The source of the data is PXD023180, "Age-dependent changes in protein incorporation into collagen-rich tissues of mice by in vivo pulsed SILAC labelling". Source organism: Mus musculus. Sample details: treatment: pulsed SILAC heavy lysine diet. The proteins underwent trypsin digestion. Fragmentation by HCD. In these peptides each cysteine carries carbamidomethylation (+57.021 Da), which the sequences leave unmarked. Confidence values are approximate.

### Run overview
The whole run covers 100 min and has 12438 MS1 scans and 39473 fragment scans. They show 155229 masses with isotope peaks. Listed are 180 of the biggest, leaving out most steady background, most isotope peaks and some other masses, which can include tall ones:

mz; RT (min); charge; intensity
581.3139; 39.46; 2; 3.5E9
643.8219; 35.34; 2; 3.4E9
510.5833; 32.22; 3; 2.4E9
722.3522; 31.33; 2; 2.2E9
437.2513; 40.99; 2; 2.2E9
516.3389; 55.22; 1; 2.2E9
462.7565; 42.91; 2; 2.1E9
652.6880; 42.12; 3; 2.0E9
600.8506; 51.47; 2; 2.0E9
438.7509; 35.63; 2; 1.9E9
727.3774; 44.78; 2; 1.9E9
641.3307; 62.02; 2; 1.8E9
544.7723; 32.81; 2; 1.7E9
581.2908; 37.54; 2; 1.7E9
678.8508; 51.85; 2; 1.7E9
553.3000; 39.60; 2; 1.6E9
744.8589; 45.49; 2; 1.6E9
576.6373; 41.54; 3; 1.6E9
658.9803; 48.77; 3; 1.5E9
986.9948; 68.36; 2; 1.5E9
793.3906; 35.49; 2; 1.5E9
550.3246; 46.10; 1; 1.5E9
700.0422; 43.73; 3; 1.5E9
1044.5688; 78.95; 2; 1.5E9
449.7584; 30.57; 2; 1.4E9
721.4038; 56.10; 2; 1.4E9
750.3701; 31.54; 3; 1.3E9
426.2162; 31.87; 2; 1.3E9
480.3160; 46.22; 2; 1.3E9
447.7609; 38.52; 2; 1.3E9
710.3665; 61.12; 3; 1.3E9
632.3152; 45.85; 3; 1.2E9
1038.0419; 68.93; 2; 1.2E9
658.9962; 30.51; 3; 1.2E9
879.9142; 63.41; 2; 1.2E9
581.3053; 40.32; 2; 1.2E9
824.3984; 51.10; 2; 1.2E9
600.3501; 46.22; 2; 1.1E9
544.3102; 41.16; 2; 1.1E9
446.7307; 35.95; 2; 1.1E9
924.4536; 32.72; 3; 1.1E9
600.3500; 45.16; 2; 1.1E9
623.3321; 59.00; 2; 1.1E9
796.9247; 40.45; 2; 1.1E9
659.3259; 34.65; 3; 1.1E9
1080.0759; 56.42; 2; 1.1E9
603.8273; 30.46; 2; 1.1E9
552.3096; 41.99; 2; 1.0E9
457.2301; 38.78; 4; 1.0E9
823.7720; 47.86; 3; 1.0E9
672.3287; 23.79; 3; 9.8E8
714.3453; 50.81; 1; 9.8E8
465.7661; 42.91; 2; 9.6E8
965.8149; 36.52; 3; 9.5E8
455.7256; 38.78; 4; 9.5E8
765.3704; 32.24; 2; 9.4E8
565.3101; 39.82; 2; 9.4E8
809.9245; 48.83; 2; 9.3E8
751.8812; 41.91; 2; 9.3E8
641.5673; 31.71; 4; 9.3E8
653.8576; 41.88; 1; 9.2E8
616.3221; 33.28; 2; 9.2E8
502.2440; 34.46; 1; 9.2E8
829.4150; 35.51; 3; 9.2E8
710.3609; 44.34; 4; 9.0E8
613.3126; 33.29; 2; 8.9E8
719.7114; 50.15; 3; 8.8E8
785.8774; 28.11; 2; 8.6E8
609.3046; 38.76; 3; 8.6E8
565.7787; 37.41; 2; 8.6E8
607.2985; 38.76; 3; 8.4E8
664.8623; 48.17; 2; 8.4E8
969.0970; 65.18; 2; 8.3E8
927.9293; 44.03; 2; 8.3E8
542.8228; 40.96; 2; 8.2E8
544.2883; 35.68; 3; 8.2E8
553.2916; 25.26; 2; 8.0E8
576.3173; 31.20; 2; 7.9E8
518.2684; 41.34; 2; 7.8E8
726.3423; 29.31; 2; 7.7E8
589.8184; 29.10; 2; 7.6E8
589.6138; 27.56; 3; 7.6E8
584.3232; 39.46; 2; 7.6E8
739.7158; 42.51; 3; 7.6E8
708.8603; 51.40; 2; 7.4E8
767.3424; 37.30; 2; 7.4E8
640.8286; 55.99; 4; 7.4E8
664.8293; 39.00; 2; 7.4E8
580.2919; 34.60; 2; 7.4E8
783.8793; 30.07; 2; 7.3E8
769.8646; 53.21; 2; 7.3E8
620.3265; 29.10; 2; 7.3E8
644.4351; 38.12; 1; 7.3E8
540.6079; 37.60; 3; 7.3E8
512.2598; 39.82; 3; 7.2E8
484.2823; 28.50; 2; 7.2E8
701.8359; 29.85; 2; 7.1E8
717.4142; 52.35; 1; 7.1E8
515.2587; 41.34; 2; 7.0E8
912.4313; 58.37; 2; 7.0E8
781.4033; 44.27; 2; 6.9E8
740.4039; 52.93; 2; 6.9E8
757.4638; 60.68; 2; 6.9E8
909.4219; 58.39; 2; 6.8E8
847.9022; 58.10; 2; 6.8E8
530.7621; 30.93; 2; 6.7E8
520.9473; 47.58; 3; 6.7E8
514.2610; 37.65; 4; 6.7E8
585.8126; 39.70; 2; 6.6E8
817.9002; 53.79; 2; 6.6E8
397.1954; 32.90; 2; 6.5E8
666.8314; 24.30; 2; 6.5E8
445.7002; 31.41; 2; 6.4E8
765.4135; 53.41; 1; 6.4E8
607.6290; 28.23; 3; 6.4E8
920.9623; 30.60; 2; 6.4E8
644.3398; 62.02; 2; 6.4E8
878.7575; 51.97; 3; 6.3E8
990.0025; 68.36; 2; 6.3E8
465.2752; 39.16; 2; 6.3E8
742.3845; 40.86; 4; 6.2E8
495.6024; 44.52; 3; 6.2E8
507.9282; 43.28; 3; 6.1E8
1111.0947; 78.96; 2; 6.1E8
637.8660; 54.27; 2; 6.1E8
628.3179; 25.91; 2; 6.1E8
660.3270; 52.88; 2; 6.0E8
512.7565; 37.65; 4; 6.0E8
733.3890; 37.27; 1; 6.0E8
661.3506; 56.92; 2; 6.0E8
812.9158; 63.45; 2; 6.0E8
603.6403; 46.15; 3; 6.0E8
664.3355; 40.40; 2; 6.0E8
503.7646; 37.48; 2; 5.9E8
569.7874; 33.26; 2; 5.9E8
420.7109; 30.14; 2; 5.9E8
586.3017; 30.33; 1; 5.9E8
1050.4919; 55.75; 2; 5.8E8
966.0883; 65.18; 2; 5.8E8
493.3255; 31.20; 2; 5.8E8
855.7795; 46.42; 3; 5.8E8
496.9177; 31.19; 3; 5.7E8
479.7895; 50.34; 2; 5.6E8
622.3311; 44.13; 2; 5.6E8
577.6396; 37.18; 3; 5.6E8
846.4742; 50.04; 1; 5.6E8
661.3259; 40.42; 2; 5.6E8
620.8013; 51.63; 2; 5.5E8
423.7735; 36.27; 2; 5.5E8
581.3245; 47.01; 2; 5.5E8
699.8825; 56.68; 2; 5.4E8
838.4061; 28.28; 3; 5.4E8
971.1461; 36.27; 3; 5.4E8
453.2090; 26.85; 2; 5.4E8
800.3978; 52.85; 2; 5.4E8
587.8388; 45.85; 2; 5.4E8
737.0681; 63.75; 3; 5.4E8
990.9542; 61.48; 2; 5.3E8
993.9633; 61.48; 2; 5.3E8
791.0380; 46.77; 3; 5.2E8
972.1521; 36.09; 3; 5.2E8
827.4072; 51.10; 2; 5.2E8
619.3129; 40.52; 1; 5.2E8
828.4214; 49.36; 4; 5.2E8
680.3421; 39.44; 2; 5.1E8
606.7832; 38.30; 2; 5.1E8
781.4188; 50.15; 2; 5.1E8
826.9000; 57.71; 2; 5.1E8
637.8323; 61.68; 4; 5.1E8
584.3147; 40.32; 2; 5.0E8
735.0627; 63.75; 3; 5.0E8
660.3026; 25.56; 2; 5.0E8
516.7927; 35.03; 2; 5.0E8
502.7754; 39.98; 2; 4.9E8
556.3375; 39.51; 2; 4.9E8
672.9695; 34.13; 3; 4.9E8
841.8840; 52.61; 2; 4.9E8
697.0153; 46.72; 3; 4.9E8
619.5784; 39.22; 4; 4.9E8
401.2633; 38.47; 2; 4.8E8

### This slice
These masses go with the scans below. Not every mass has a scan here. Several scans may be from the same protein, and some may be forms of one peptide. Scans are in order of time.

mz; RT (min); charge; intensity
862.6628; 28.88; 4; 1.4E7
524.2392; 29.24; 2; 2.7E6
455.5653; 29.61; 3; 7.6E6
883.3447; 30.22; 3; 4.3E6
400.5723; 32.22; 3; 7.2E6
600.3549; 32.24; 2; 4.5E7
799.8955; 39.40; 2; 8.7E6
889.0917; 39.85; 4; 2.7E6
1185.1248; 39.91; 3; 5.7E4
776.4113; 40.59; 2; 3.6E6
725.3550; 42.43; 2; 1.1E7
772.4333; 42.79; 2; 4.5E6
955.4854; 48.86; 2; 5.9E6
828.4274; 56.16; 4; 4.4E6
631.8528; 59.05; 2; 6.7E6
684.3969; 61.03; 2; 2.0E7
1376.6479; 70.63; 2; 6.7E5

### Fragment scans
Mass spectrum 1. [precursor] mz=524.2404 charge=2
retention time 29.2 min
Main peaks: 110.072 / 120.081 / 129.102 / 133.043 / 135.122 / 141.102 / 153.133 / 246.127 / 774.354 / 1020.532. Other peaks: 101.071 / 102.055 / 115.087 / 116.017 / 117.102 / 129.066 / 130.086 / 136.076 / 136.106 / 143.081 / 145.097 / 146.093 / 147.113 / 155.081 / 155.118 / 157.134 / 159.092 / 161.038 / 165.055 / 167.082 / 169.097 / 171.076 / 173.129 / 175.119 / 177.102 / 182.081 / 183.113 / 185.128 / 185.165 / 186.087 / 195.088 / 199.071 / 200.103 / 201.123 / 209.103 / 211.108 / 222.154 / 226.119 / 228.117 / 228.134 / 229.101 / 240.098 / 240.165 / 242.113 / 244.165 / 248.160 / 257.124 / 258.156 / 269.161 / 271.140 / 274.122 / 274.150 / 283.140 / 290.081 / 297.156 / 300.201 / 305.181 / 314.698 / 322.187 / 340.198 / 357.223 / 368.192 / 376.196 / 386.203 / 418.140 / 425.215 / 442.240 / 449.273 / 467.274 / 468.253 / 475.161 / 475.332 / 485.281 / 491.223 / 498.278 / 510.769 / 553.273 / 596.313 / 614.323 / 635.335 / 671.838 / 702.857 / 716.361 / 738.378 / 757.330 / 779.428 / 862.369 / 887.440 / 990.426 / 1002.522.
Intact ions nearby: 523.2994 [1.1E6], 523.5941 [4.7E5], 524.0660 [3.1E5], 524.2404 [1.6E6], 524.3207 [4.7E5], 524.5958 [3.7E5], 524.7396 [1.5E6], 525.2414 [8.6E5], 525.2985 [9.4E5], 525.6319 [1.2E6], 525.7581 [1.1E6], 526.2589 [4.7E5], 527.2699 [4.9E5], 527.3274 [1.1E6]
Matched peaks: 153.133 y1+ +K[Label:13C(6)]; 300.201 y2+ +F; 357.223 y3+ +G; 485.281 y4+ +Q; 614.323 y5+ +E; 774.354 y6+ +C; 887.440 y7+ +I; 274.122 b2+ +CI; 135.122 y1-H2O+; 136.106 y1-NH3+; 340.198 y3-NH3+; 467.274 y4-H2O+; 468.253 y4-NH3+; 596.313 y5-H2O+; 757.330 y6-NH3+; 133.043 a1+; 246.127 a2+; 418.140 internal CEQ; 475.161 internal CEQG; 101.071 immonium Q; 102.055 immonium E; 120.081 immonium F
Leading candidate: CICEQGFK[Label:13C(6)] [very high]

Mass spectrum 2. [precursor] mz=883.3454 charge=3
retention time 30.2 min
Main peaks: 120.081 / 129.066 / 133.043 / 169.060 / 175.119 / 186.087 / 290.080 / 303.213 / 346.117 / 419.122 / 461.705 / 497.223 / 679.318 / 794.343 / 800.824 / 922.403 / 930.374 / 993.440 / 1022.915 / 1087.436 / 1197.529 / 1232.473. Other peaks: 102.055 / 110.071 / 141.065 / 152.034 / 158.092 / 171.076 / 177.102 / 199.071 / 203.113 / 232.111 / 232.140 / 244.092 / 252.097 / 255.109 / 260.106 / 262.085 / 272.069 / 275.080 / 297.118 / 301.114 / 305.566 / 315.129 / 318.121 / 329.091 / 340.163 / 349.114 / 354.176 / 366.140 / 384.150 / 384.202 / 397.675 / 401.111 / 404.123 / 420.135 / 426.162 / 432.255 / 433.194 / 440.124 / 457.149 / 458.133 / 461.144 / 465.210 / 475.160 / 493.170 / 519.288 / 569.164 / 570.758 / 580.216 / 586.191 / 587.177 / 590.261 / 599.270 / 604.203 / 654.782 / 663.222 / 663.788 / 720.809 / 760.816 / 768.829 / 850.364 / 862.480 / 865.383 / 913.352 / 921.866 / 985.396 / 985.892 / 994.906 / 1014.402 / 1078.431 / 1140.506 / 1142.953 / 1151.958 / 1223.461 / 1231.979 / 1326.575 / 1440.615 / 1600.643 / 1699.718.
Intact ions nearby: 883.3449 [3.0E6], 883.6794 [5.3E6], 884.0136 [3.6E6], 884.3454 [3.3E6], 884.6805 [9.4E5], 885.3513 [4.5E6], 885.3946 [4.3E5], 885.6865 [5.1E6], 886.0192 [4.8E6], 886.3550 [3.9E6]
Matched peaks: 175.119 y1+ +R; 303.213 y2+ +K; 432.255 y3+ +E; 519.288 y4+ +S; 679.318 y5+ +C; 340.163 y5++; 794.343 y6+ +D; 397.675 y6++; 865.383 y7+ +A; 433.194 y7++; 922.403 y8+ +G; 461.705 y8++; 993.440 y9+ +A; 497.223 y9++; 1140.506 y10+ +F; 570.758 y10++; 1197.529 y11+ +G; 599.270 y11++; 1326.575 y12+ +E; 663.788 y12++; 1440.615 y13+ +N; 720.809 y13++; 1600.643 y14+ +C; 800.824 y14++; 1699.718 y15+ +V; 850.364 y15++; 930.374 y16++ +C; 1022.915 y18++ +GQ; 1087.436 y19++ +E; 1151.958 y20++ +E; 1231.979 y21++ +C; 186.087 b2+ +GQ; 346.117 b3+ +C; 475.160 b4+ +E; 604.203 b5+ +E; 590.261 y11-H2O++; 654.782 y12-H2O++; 921.866 y16-NH3++; 985.396 y17-H2O++; 985.892 y17-NH3++; 1014.402 y18-NH3++; 1078.431 y19-H2O++; 1142.953 y20-H2O++; 1223.461 y21-NH3++; 169.060 b2-NH3+; 329.091 b3-NH3+; 457.149 b4-H2O+; 458.133 b4-NH3+; 586.191 b5-H2O+; 587.177 b5-NH3+; 158.092 a2+; 318.121 a3+; 129.066 internal AG; 232.111 internal CV-CO; 244.092 internal NE; 260.106 internal CV; 262.085 internal CE-CO; 272.069 internal CE-H2O; 275.080 internal CN; 290.080 internal CE; 297.118 internal EGQ-H2O; 301.114 internal NEG; 315.129 internal EGQ; 401.111 internal CEE-H2O; 404.123 internal CNE; 419.122 internal CEE; 420.135 internal CVC; 461.144 internal CNEG; 102.055 immonium E; 120.081 immonium F; 133.043 immonium C(cam); 1232.473 y21++ isotope
Leading candidate: GQCEEGQCVCNEGFAGADCSEKR [very high]

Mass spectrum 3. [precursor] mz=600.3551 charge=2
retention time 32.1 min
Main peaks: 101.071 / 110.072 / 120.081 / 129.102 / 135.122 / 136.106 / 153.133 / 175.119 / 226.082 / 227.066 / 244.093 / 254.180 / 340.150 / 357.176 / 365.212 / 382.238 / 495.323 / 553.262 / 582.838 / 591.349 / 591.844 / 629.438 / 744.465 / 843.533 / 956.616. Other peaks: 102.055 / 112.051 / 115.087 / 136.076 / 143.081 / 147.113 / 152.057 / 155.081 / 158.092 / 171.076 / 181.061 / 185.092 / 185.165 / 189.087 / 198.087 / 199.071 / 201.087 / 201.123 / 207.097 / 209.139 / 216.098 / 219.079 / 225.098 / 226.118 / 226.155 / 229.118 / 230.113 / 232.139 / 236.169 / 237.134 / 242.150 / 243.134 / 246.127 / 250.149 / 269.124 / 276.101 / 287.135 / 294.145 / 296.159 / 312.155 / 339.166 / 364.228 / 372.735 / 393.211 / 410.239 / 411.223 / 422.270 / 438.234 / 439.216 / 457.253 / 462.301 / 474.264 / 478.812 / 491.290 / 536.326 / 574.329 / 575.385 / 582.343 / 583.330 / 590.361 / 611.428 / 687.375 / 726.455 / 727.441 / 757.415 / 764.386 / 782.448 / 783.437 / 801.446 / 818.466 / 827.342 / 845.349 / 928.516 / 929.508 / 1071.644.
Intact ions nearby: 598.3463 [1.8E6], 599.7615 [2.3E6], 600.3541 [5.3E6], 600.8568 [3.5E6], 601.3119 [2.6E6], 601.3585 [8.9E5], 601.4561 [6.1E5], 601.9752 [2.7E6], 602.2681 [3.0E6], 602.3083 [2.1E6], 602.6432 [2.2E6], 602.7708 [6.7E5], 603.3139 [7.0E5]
Matched peaks: 147.113 y1+ +K; 629.438 y5+; 744.465 y6+ +D; 372.735 y6++; 843.533 y7+ +V; 422.270 y7++; 956.616 y8+ +L; 478.812 y8++; 1071.644 y9+ +D; 536.326 y9++; 244.093 b2+ +QD; 357.176 b3+ +L; 129.102 y1-H2O+; 726.455 y6-H2O+; 727.441 y6-NH3+; 226.082 b2-H2O+; 227.066 b2-NH3+; 339.166 b3-H2O+; 340.150 b3-NH3+; 438.234 b4-H2O+; 439.216 b4-NH3+; 553.262 b5-H2O+; 101.071 a1+; 216.098 a2+; 591.349 parent-H2O++; 591.844 parent-NH3++; 201.123 internal DL-CO; 229.118 internal DL; 242.150 internal LQ
Leading candidate: QDLVDKLQLK [very high]

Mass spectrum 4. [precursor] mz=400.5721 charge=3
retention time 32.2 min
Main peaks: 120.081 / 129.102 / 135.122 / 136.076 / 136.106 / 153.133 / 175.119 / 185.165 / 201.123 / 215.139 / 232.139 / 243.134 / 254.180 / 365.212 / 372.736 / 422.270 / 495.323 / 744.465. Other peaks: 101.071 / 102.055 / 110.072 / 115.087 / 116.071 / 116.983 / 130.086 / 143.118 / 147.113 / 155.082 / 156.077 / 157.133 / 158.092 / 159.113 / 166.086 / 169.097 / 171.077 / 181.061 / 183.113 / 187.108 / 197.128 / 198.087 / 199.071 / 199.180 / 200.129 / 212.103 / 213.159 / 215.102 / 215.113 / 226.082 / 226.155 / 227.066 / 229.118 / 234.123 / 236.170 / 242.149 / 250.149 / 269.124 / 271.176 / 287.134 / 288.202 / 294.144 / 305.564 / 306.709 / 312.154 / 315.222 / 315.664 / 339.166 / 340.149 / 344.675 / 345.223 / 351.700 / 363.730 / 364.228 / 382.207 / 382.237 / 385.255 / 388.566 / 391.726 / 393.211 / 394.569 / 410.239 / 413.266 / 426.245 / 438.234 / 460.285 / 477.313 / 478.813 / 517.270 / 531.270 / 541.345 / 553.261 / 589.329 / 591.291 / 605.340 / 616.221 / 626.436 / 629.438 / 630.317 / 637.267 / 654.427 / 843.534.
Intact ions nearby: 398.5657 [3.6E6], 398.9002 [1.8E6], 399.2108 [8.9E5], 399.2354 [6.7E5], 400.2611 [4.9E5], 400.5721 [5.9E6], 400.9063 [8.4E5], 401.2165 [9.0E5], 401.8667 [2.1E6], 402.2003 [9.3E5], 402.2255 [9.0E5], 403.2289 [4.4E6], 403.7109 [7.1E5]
The same neutral mass as scan 3, at another charge and at about the same time. Shared peaks include scan 3's y1+, y5+, y6+, y6++, y7+, y7++ and y8++.
Matched peaks: 147.113 y1+ +K; 629.438 y5+; 315.222 y5++; 744.465 y6+ +D; 372.736 y6++; 843.534 y7+ +V; 422.270 y7++; 478.813 y8++ +L; 129.102 y1-H2O+; 130.086 y1-NH3+; 306.709 y5-NH3++; 363.730 y6-H2O++; 413.266 y7-H2O++; 226.082 b2-H2O+; 227.066 b2-NH3+; 339.166 b3-H2O+; 340.149 b3-NH3+; 438.234 b4-H2O+; 553.261 b5-H2O+; 101.071 a1+; 394.569 parent-H2O+++
Leading candidate: QDLVDKLQLK [very high]

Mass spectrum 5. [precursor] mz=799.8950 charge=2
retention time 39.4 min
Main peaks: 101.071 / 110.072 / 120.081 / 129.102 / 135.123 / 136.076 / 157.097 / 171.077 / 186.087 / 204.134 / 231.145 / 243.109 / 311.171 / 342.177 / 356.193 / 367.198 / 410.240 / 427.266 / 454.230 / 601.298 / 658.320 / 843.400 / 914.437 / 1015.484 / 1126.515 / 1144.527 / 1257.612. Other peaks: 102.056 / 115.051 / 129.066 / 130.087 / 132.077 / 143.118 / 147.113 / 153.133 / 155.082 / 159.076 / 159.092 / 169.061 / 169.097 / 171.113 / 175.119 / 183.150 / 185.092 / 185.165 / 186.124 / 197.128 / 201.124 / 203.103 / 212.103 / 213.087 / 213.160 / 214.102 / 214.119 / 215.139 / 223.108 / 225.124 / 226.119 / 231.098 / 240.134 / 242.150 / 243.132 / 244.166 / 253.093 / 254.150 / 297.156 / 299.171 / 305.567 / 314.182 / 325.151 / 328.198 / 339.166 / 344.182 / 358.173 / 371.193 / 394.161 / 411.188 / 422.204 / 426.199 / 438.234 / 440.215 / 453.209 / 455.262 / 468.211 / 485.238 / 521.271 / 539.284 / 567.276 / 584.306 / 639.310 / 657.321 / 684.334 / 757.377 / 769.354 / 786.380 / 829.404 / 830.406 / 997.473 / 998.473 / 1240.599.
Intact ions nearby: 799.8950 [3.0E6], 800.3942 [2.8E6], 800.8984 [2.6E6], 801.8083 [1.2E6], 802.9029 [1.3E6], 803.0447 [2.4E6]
Matched peaks: 147.113 y1+ +K; 204.134 y2+ +G; 367.198 y3+ +Y; 454.230 y4+ +S; 601.298 y5+ +F; 658.320 y6+ +G; 786.380 y7+ +Q; 843.400 y8+ +G; 422.204 y8++; 914.437 y9+ +A; 1015.484 y10+ +T; 1144.527 y11+ +E; 1257.612 y12+ +L; 157.097 b2+ +VG; 214.119 b3+ +G; 342.177 b4+ +Q; 455.262 b5+ +L; 584.306 b6+ +E; 130.087 y1-NH3+; 769.354 y7-NH3+; 997.473 y10-H2O+; 1126.515 y11-H2O+; 684.334 y13-H2O++; 325.151 b4-NH3+; 438.234 b5-NH3+; 567.276 b6-NH3+; 129.102 a2+; 186.124 a3+; 314.182 a4+; 427.266 a5+; 115.051 internal GG; 129.066 internal AG; 186.087 internal GQ; 203.103 internal ET-CO; 213.087 internal ET-H2O; 215.139 internal LE-CO; 225.124 internal LE-H2O; 231.098 internal ET; 242.150 internal QL; 243.109 internal GGQ; 243.132 internal LE; 299.171 internal GQL; 344.182 internal LET; 356.193 internal GGQL; 358.173 internal TAGQ; 371.193 internal QLE; 101.071 immonium Q; 102.056 immonium E; 120.081 immonium F; 136.076 immonium Y; 998.473 y10-H2O+ isotope
Leading candidate: VGGQLETAGQGFSYGK [very high]

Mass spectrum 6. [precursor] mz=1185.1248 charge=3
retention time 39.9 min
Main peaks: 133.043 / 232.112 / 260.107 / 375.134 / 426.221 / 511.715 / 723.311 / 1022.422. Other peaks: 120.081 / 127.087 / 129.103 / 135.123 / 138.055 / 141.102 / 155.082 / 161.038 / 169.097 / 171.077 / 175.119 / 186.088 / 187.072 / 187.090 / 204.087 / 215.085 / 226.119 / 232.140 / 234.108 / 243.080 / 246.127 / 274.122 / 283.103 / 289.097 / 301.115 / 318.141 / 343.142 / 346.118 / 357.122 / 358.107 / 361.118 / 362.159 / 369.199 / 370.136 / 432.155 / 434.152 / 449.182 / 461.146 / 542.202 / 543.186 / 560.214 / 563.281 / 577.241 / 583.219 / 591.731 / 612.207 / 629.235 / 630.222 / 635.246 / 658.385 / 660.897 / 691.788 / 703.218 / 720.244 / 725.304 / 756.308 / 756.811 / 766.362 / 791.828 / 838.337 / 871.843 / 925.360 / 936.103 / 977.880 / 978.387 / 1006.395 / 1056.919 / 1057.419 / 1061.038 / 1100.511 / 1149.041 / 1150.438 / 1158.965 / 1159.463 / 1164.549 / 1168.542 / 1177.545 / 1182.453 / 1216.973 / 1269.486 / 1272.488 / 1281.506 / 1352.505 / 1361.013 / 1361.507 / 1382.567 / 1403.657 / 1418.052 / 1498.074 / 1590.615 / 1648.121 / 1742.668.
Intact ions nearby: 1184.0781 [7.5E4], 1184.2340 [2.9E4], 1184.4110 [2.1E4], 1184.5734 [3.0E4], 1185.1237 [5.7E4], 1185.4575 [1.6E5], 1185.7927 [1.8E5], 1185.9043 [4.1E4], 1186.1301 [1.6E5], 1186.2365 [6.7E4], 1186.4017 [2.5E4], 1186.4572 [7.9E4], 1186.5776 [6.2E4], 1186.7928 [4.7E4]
Matched peaks: 175.119 y1+ +R; 232.140 y2+ +G; 369.199 y3+ +H; 426.221 y4+ +G; 563.281 y5+ +H; 723.311 y6+ +C; 362.159 y6++; 838.337 y7+ +D; 1022.422 y9+ +PS; 511.715 y9++; 1182.453 y10+ +C; 591.731 y10++; 1269.486 y11+ +S; 635.246 y11++; 1382.567 y12+ +L; 691.788 y12++; 756.308 y13++ +E; 791.828 y14++ +A; 1742.668 y15+ +C; 871.843 y15++; 977.880 y17++ +PD; 1006.395 y18++ +G; 1056.919 y19++ +T; 1158.965 y21++ +GF; 1361.013 y24++ +CED; 260.107 b2+ +CV; 375.134 b3+ +D; 432.155 b4+ +G; 560.214 b5+ +Q; 720.244 b6+ +C; 583.219 y10-NH3++; 1272.488 y23-NH3++; 1352.505 y24-NH3++; 357.122 b3-H2O+; 542.202 b5-H2O+; 543.186 b5-NH3+; 703.218 b6-NH3+; 133.043 a1+; 232.112 a2+; 127.087 internal GP-CO; 155.082 internal GP; 186.088 internal GQ; 246.127 internal CI-CO; 274.122 internal CI; 289.097 internal QC; 301.115 internal DGQ; 346.118 internal GQC; 361.118 internal CAE; 434.152 internal CIC; 461.146 internal DGQC; 120.081 immonium F; 756.811 y13++ isotope; 978.387 y17++ isotope; 1057.419 y19++ isotope; 1159.463 y21++ isotope; 1361.507 y24++ isotope
Leading candidate: CVDGQCICEDGFTGPDCAELSCPSDCHGHGR [very high]

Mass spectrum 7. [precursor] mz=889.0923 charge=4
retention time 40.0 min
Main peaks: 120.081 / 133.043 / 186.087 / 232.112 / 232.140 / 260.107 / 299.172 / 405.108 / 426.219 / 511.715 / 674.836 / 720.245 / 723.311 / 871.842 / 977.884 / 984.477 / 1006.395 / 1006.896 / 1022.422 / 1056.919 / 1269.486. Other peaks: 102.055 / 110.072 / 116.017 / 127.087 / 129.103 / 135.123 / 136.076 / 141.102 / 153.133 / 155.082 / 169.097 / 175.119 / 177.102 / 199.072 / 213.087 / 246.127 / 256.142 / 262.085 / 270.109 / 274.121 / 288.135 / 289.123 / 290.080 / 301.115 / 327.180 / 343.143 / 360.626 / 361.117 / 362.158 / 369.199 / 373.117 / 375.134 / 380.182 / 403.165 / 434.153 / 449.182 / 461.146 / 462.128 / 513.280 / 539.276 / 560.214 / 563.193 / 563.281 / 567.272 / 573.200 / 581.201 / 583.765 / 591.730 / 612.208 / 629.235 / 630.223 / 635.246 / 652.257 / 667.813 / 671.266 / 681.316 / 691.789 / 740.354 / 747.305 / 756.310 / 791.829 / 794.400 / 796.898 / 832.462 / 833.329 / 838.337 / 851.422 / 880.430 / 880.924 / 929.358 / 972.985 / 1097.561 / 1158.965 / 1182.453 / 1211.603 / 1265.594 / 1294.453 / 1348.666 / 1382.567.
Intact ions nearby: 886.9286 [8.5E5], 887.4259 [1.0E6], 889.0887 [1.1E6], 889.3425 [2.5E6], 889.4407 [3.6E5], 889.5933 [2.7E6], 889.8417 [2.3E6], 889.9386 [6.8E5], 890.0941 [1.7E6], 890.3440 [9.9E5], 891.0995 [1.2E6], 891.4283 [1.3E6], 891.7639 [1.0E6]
Same neutral mass as scan 6, in a different charge state and at about the same time. Recurring here: scan 6's y12++, y13++, y14++, y15++, y17++, y18++, y19++ and y21++.
Matched peaks: 175.119 y1+ +R; 232.140 y2+ +G; 369.199 y3+ +H; 426.219 y4+ +G; 563.281 y5+ +H; 723.311 y6+ +C; 362.158 y6++; 838.337 y7+ +D; 1022.422 y9+ +PS; 511.715 y9++; 1182.453 y10+ +C; 591.730 y10++; 1269.486 y11+ +S; 635.246 y11++; 1382.567 y12+ +L; 691.789 y12++; 756.310 y13++ +E; 791.829 y14++ +A; 871.842 y15++ +C; 929.358 y16++ +D; 977.884 y17++ +P; 652.257 y17+++; 1006.395 y18++ +G; 671.266 y18+++; 1056.919 y19++ +T; 1158.965 y21++ +GF; 260.107 b2+ +CV; 375.134 b3+ +D; 560.214 b5+ +GQ; 720.245 b6+ +C; 833.329 b7+ +I; 1294.453 b11+; 747.305 y13-H2O++; 133.043 a1+; 232.112 a2+; 127.087 internal GP-CO; 155.082 internal GP; 186.087 internal GQ; 213.087 internal PD; 246.127 internal CI-CO; 262.085 internal CE-CO; 270.109 internal GPD; 274.121 internal CI; 290.080 internal CE; 301.115 internal DGQ; 361.117 internal CAE; 373.117 internal PDC; 403.165 internal ICE; 405.108 internal CED; 434.153 internal CIC; 461.146 internal DGQC; 462.128 internal CEDG; 563.193 internal CICE; 573.200 internal PDCAE; 102.055 immonium E; 110.072 immonium H; 120.081 immonium F; 1006.896 y18++ isotope
Leading candidate: CVDGQCICEDGFTGPDCAELSCPSDCHGHGR [very high]

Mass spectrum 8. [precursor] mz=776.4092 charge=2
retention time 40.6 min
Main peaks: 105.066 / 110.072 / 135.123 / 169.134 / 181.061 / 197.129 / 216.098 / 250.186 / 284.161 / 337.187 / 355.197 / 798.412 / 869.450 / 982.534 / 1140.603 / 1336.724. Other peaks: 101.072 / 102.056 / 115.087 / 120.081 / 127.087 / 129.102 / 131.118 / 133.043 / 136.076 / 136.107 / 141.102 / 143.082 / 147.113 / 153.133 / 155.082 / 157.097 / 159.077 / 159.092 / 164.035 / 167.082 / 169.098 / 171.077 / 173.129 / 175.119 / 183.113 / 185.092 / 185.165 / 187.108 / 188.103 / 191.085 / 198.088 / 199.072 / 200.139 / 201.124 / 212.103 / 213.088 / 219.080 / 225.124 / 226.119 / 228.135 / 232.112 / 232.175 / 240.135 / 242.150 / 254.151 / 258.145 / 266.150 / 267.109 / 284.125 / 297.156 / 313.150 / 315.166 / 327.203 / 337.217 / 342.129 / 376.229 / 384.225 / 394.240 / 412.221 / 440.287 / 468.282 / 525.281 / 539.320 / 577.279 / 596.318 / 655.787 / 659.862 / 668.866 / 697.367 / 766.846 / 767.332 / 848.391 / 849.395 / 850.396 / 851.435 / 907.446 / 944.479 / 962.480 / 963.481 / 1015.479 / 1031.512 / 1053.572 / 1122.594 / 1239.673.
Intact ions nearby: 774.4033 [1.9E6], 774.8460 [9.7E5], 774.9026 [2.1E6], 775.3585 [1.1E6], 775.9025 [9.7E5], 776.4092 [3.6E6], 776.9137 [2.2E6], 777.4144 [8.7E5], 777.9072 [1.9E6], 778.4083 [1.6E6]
Matched peaks: 153.133 y1+ +K[Label:13C(6)]; 250.186 y2+ +P; 337.217 y3+ +S; 394.240 y4+ +G; 525.281 y5+ +M; 596.318 y6+ +A; 697.367 y7+ +T; 798.412 y8+ +T; 869.450 y9+ +A; 982.534 y10+ +I; 1053.572 y11+ +A; 1140.603 y12+ +S; 1239.673 y13+ +V; 1336.724 y14+ +P; 668.866 y14++; 216.098 b2+ +SQ; 313.150 b3+ +P; 412.221 b4+ +V; 135.123 y1-H2O+; 136.107 y1-NH3+; 232.175 y2-H2O+; 376.229 y4-H2O+; 851.435 y9-H2O+; 1122.594 y12-H2O+; 659.862 y14-H2O++; 198.088 b2-H2O+; 199.072 b2-NH3+; 188.103 a2+; 384.225 a4+; 240.135 internal VSA-H2O; 258.145 internal VSA; 266.150 internal PVS-H2O; 284.161 internal PVS; 355.197 internal PVSA; 468.282 internal PVSAI; 539.320 internal PVSAIA; 101.072 immonium Q
Leading candidate: SQPVSAIATTAMGSPK[Label:13C(6)] [very high]

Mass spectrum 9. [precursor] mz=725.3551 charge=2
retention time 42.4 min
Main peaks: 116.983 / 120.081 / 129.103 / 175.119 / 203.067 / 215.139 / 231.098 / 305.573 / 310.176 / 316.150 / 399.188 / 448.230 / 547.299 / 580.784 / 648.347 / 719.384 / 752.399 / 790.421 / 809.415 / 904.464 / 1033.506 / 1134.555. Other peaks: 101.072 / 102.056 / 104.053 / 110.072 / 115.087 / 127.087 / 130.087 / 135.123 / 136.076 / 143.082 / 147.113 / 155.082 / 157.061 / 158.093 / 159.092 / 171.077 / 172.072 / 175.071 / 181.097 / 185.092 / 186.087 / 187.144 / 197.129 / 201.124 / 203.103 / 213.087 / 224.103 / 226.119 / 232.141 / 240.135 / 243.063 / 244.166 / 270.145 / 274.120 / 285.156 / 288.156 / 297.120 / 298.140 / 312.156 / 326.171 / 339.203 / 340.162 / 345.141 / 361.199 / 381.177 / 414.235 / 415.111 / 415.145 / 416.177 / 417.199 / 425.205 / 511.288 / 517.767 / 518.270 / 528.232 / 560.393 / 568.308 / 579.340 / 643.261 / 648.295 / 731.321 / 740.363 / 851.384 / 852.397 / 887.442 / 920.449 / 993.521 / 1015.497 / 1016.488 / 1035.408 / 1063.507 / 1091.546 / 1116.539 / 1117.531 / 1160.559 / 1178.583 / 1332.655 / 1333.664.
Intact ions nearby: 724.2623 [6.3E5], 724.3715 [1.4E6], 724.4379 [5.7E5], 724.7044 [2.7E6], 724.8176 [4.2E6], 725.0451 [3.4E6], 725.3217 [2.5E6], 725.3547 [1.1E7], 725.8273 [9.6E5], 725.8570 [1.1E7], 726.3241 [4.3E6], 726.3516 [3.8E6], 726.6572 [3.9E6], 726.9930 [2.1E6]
Matched peaks: 175.119 y1+ +R; 361.199 y2+ +W; 448.230 y3+ +S; 547.299 y4+ +V; 648.347 y5+ +T; 719.384 y6+ +A; 790.421 y7+ +A; 904.464 y8+ +N; 1033.506 y9+ +E; 1134.555 y10+ +T; 203.067 b2+ +SD; 316.150 b3+ +I; 417.199 b4+ +T; 731.321 b7+ +ENA; 158.093 y1-NH3+; 887.442 y8-NH3+; 1015.497 y9-H2O+; 1016.488 y9-NH3+; 1116.539 y10-H2O+; 1117.531 y10-NH3+; 298.140 b3-H2O+; 399.188 b4-H2O+; 528.232 b5-H2O+; 643.261 b6-NH3+; 175.071 a2+; 288.156 a3+; 115.087 internal AA-CO; 143.082 internal AA; 186.087 internal NA; 187.144 internal IT-CO; 197.129 internal IT-H2O; 201.124 internal TV; 203.103 internal TE-CO; 213.087 internal TE-H2O; 215.139 internal IT; 231.098 internal TE; 274.120 internal SW; 345.141 internal TEN; 416.177 internal TENA; 102.056 immonium E; 159.092 immonium W
Leading candidate: SDITENAATVSWR [very high]

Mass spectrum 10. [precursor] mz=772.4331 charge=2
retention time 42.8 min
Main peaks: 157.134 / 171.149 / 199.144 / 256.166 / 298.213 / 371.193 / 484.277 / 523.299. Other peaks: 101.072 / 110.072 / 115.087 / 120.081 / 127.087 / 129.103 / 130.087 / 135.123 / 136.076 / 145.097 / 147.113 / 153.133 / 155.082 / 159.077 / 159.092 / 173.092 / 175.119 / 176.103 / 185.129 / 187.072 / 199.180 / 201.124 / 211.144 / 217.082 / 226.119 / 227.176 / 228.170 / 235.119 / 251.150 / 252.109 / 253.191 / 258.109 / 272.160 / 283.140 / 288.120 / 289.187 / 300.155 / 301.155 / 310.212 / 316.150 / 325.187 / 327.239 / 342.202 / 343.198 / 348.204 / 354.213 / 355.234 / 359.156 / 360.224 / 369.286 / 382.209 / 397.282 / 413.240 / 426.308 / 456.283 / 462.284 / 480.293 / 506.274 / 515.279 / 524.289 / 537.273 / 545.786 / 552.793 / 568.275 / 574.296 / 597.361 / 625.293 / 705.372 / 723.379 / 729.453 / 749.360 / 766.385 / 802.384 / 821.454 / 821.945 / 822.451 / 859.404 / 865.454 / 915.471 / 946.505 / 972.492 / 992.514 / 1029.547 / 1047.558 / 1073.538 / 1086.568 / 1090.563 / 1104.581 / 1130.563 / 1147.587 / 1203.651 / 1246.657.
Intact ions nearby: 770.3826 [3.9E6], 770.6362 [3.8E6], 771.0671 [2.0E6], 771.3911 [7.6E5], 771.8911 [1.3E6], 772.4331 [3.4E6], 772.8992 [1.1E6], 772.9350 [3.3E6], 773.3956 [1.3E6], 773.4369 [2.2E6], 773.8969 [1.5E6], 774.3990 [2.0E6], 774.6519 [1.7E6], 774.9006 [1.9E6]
Matched peaks: 153.133 y1+ +K[Label:13C(6)]; 1090.563 y9+; 545.786 y9++; 1147.587 y10+ +G; 574.296 y10++; 1246.657 y11+ +V; 185.129 b2+ +IA; 298.213 b3+ +L; 397.282 b4+ +V; 135.123 y1-H2O+; 1073.538 y9-NH3+; 537.273 y9-NH3++; 1130.563 y10-NH3+; 157.134 a2+; 369.286 a4+; 300.155 internal GLE; 342.202 internal LEV; 110.072 immonium H; 159.092 immonium W
Leading candidate: IALVGLEVWTHGDK[Label:13C(6)] [very high]

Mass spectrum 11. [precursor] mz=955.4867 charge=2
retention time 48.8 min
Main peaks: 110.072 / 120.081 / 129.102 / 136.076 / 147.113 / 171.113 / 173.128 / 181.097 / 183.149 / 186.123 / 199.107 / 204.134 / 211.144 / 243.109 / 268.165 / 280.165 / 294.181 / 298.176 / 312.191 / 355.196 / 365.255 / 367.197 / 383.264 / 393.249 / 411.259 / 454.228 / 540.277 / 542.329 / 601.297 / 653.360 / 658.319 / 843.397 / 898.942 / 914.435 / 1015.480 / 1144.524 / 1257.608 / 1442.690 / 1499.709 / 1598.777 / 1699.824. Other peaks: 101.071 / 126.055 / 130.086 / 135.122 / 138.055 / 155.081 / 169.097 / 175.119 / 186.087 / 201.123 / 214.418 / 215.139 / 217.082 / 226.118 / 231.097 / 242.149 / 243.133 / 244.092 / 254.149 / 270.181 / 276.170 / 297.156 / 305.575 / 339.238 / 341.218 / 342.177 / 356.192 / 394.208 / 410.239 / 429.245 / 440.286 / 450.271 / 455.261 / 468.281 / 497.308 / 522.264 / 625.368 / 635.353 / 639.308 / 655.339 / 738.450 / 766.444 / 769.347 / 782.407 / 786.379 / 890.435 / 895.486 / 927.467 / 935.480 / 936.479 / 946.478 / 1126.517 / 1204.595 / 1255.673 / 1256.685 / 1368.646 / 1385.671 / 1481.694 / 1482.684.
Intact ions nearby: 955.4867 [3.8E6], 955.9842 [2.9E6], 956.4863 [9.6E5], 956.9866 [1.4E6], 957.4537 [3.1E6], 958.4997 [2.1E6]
Against scan 5, the neutral mass is about 311.18 Da heavier. Recurring here: scan 5's y5+, y6+, y7+, y8+, y9+, y10+, y11+ and y12+. Shifted by that mass: that scan's b2+ to 468.281 (b5+ here), b4+ to 653.360 (b7+ here), b5+ to 766.444 (b8+ here), b6+ to 895.486 (b9+ here).
Matched peaks: 147.113 y1+ +K; 204.134 y2+ +G; 367.197 y3+ +Y; 454.228 y4+ +S; 601.297 y5+ +F; 658.319 y6+ +G; 786.379 y7+ +Q; 843.397 y8+ +G; 914.435 y9+ +A; 1015.480 y10+ +T; 1144.524 y11+ +E; 1257.608 y12+ +L; 1385.671 y13+ +Q; 1442.690 y14+ +G; 1499.709 y15+ +G; 1598.777 y16+ +V; 1699.824 y17+ +T; 898.942 y18++ +P; 211.144 b2+ +LP; 312.191 b3+ +T; 411.259 b4+ +V; 468.281 b5+ +G; 653.360 b7+ +GQ; 766.444 b8+ +L; 895.486 b9+ +E; 129.102 y1-H2O+; 130.086 y1-NH3+; 186.123 y2-H2O+; 769.347 y7-NH3+; 1126.517 y11-H2O+; 1368.646 y13-NH3+; 1481.694 y15-H2O+; 1482.684 y15-NH3+; 890.435 y18-NH3++; 294.181 b3-H2O+; 393.249 b4-H2O+; 450.271 b5-H2O+; 635.353 b7-H2O+; 183.149 a2+; 383.264 a4+; 440.286 a5+; 625.368 a7+; 738.450 a8+; 946.478 parent-H2O++; 171.113 internal PT-CO; 173.128 internal TV-CO; 181.097 internal PT-H2O; 186.087 internal GQ; 199.107 internal PT; 201.123 internal TV; 215.139 internal LE-CO; 231.097 internal ET; 242.149 internal QL; 243.109 internal GGQ; 243.133 internal LE; 280.165 internal PTV-H2O; 298.176 internal PTV; 342.177 internal VGGQ; 355.196 internal PTVG; 356.192 internal GGQL; 540.277 internal PTVGGQ; 101.071 immonium Q; 120.081 immonium F; 136.076 immonium Y
Leading candidate: LPTVGGQLETAGQGFSYGK [very high]

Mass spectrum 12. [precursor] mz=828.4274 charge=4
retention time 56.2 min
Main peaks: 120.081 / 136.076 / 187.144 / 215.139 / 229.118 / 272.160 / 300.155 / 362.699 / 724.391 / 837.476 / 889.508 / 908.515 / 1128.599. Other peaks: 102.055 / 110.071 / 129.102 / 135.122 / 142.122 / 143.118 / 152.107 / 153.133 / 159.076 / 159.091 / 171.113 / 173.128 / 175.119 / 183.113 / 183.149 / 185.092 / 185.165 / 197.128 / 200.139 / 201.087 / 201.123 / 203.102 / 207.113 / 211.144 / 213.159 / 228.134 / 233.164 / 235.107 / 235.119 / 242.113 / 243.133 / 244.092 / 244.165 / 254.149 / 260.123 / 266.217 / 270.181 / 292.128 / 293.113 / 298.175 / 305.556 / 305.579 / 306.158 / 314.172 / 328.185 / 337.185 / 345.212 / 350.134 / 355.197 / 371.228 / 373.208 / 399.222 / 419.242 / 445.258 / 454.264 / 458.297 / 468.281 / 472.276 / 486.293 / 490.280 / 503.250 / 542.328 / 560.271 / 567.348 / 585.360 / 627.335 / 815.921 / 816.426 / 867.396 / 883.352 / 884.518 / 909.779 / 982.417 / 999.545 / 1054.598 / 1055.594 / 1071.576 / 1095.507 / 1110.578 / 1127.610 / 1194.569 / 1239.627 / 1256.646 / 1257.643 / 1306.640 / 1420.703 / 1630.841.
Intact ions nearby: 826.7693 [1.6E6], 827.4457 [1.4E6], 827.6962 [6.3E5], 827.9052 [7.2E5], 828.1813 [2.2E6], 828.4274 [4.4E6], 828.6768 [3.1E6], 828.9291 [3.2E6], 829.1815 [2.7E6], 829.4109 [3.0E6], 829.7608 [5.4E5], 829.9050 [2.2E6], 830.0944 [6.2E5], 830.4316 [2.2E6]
Matched peaks: none made
Leading candidate: no peptide assigned

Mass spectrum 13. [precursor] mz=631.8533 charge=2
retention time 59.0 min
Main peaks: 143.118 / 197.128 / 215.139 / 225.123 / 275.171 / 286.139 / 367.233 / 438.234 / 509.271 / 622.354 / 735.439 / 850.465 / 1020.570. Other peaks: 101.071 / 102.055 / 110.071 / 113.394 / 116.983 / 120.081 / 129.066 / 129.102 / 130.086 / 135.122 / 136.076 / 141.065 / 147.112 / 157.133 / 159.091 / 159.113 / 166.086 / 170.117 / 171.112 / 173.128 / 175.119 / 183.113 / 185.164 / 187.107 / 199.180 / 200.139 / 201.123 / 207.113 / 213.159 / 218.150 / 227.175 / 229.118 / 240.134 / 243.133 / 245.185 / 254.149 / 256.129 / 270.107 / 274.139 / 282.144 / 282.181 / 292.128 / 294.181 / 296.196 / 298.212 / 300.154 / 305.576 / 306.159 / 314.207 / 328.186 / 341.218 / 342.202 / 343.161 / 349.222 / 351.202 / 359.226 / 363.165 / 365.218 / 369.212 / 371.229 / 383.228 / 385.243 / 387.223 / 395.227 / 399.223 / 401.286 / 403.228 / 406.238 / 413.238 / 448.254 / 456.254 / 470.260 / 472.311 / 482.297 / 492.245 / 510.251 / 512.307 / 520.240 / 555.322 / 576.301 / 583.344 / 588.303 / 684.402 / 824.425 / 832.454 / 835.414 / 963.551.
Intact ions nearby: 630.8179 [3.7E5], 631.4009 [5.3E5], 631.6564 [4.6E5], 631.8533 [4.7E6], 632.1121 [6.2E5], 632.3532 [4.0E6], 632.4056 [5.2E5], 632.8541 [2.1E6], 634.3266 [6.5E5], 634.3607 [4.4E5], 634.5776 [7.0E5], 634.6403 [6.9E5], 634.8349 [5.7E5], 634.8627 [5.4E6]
Matched peaks: 147.112 y1+ +K; 218.150 y2+ +A; 275.171 y3+ +G; 438.234 y4+ +Y; 509.271 y5+ +A; 622.354 y6+ +L; 735.439 y7+ +L; 850.465 y8+ +D; 963.551 y9+ +I; 1020.570 y10+ +G; 243.133 b2+ +EL; 300.154 b3+ +G; 413.238 b4+ +I; 129.102 y1-H2O+; 130.086 y1-NH3+; 200.139 y2-H2O+; 201.123 y2-NH3+; 492.245 y5-NH3+; 832.454 y8-H2O+; 225.123 b2-H2O+; 282.144 b3-H2O+; 395.227 b4-H2O+; 510.251 b5-H2O+; 102.055 a1+; 215.139 a2+; 385.243 a4+; 101.071 internal GA-CO; 129.066 internal GA; 143.118 internal LG-CO; 171.112 internal LG; 199.180 internal LL-CO; 227.175 internal LL; 229.118 internal ID; 286.139 internal GID; 292.128 internal AYG; 298.212 internal LLA; 342.202 internal IDL; 363.165 internal AYGA; 399.223 internal LGID; 136.076 immonium Y
Leading candidate: ELGIDLLAYGAK [very high]

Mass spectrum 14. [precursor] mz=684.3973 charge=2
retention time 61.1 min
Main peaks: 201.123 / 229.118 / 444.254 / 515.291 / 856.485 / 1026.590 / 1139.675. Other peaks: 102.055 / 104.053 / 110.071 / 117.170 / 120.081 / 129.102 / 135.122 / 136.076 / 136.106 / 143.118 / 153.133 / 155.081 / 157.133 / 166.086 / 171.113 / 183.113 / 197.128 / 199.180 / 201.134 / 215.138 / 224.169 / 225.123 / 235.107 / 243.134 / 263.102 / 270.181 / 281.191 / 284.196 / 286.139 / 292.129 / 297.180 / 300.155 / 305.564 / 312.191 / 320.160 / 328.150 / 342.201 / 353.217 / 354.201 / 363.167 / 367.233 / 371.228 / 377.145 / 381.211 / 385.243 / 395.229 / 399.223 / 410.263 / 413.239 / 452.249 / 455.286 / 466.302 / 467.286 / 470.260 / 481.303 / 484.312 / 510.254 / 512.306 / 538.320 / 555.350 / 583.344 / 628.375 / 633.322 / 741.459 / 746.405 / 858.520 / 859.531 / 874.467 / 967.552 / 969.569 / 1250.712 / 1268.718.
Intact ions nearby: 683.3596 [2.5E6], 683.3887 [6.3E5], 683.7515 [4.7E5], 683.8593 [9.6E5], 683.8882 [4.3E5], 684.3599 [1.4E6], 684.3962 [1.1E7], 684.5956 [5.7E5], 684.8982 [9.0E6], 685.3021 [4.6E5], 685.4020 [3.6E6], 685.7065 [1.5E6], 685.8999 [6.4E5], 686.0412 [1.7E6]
Matched peaks: 153.133 y1+ +K[Label:13C(6)]; 224.169 y2+ +A; 281.191 y3+ +G; 444.254 y4+ +Y; 515.291 y5+ +A; 628.375 y6+ +L; 741.459 y7+ +L; 856.485 y8+ +D; 969.569 y9+ +I; 1026.590 y10+ +G; 1139.675 y11+ +L; 1268.718 y12+ +E; 229.118 b2+ +VE; 342.201 b3+ +L; 399.223 b4+ +G; 512.306 b5+ +I; 135.122 y1-H2O+; 136.106 y1-NH3+; 1250.712 y12-H2O+; 381.211 b4-H2O+; 201.123 a2+; 371.228 a4+; 484.312 a5+; 143.118 internal LG-CO; 171.113 internal LG; 215.138 internal EL-CO; 225.123 internal EL-H2O; 235.107 internal AY; 243.134 internal EL; 284.196 internal LGI; 286.139 internal GID; 292.129 internal AYG; 300.155 internal ELG; 363.167 internal AYGA; 413.239 internal ELGI; 455.286 internal IDLL; 102.055 immonium E; 136.076 immonium Y
Leading candidate: VELGIDLLAYGAK[Label:13C(6)] [very high]

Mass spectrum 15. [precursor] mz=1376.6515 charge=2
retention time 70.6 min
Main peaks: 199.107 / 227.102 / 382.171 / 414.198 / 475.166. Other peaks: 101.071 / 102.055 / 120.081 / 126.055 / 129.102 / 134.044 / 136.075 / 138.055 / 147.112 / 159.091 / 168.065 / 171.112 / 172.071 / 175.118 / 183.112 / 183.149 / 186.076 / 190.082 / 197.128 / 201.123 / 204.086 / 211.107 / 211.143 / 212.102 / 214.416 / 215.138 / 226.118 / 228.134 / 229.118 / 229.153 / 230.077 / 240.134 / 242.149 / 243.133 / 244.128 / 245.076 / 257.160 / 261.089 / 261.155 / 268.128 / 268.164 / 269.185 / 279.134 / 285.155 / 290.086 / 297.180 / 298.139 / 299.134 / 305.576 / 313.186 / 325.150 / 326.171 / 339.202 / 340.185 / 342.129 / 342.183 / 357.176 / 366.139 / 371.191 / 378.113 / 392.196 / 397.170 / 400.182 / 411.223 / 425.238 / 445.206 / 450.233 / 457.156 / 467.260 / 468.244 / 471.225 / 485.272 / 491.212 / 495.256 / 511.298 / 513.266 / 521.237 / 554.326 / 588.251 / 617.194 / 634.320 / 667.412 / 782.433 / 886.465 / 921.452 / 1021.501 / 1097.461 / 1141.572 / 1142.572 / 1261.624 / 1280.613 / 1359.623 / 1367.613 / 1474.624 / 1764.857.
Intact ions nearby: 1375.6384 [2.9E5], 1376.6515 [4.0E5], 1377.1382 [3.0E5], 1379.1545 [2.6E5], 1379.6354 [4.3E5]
Matched peaks: 134.044 y1+ +D; 378.113 y3+ +ED; 475.166 y4+ +P; 588.251 y5+ +L; 1141.572 y10+; 229.118 b2+ +EV; 400.182 b4+ +NG; 513.266 b5+ +L; 457.156 y4-H2O+; 211.107 b2-H2O+; 325.150 b3-H2O+; 382.171 b4-H2O+; 495.256 b5-H2O+; 102.055 a1+; 201.123 a2+; 485.272 a5+; 268.164 internal GLP; 285.155 internal NGL; 313.186 internal PSK; 339.202 internal QLP; 340.185 internal LPE; 342.129 internal PED; 342.183 internal PIM; 468.244 internal QLPE; 471.225 internal PIME; 554.326 internal PSKIQ; 667.412 internal PSKIQL; 101.071 immonium Q; 120.081 immonium F; 136.075 immonium Y; 1142.572 y10+ isotope
Leading candidate: EVNGLPIMESNYFDPSKIQLPEDD selected as M+2 [high]

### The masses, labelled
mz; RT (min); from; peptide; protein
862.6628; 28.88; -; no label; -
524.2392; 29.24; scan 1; CICEQGFK[Label:13C(6)]; Tnc
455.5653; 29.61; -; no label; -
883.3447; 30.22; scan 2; GQCEEGQCVCNEGFAGADCSEKR; Tnc
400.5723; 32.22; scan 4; QDLVDKLQLK; Myh7 (or a close relative)
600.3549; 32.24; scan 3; QDLVDKLQLK; Myh7 (or a close relative)
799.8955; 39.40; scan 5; VGGQLETAGQGFSYGK; Myoz1
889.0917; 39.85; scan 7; CVDGQCICEDGFTGPDCAELSCPSDCHGHGR; Tnc
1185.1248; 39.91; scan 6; CVDGQCICEDGFTGPDCAELSCPSDCHGHGR; Tnc
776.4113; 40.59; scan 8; SQPVSAIATTAMGSPK[Label:13C(6)]; Tnc
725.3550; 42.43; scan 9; SDITENAATVSWR; Tnc
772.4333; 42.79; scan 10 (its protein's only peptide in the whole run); IALVGLEVWTHGDK[Label:13C(6)]; Adam19 (rests on one peptide)
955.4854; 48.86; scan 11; LPTVGGQLETAGQGFSYGK; Myoz1
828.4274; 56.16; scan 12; no label; -
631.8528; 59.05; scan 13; ELGIDLLAYGAK; Myoz1
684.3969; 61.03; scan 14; VELGIDLLAYGAK[Label:13C(6)]; Myoz1
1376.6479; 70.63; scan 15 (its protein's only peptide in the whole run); EVNGLPIMESNYFDPSKIQLPEDD selected as M+2; Ndufb11 (rests on one peptide)

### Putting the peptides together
- Scans 1, 2, 6, 7, 8 and 9: 5 peptides of Tenascin (Tnc, Q80YX1). These scans cover residues 354-376, 454-461, 511-541, 1608-1623 and 1628-1640 of its 2110 residues.
- Scans 5, 11, 13 and 14: 4 peptides of Myozenin-1 (Myoz1, Q9JK37). These scans cover residues 91-109 and 197-209 of its 296 residues.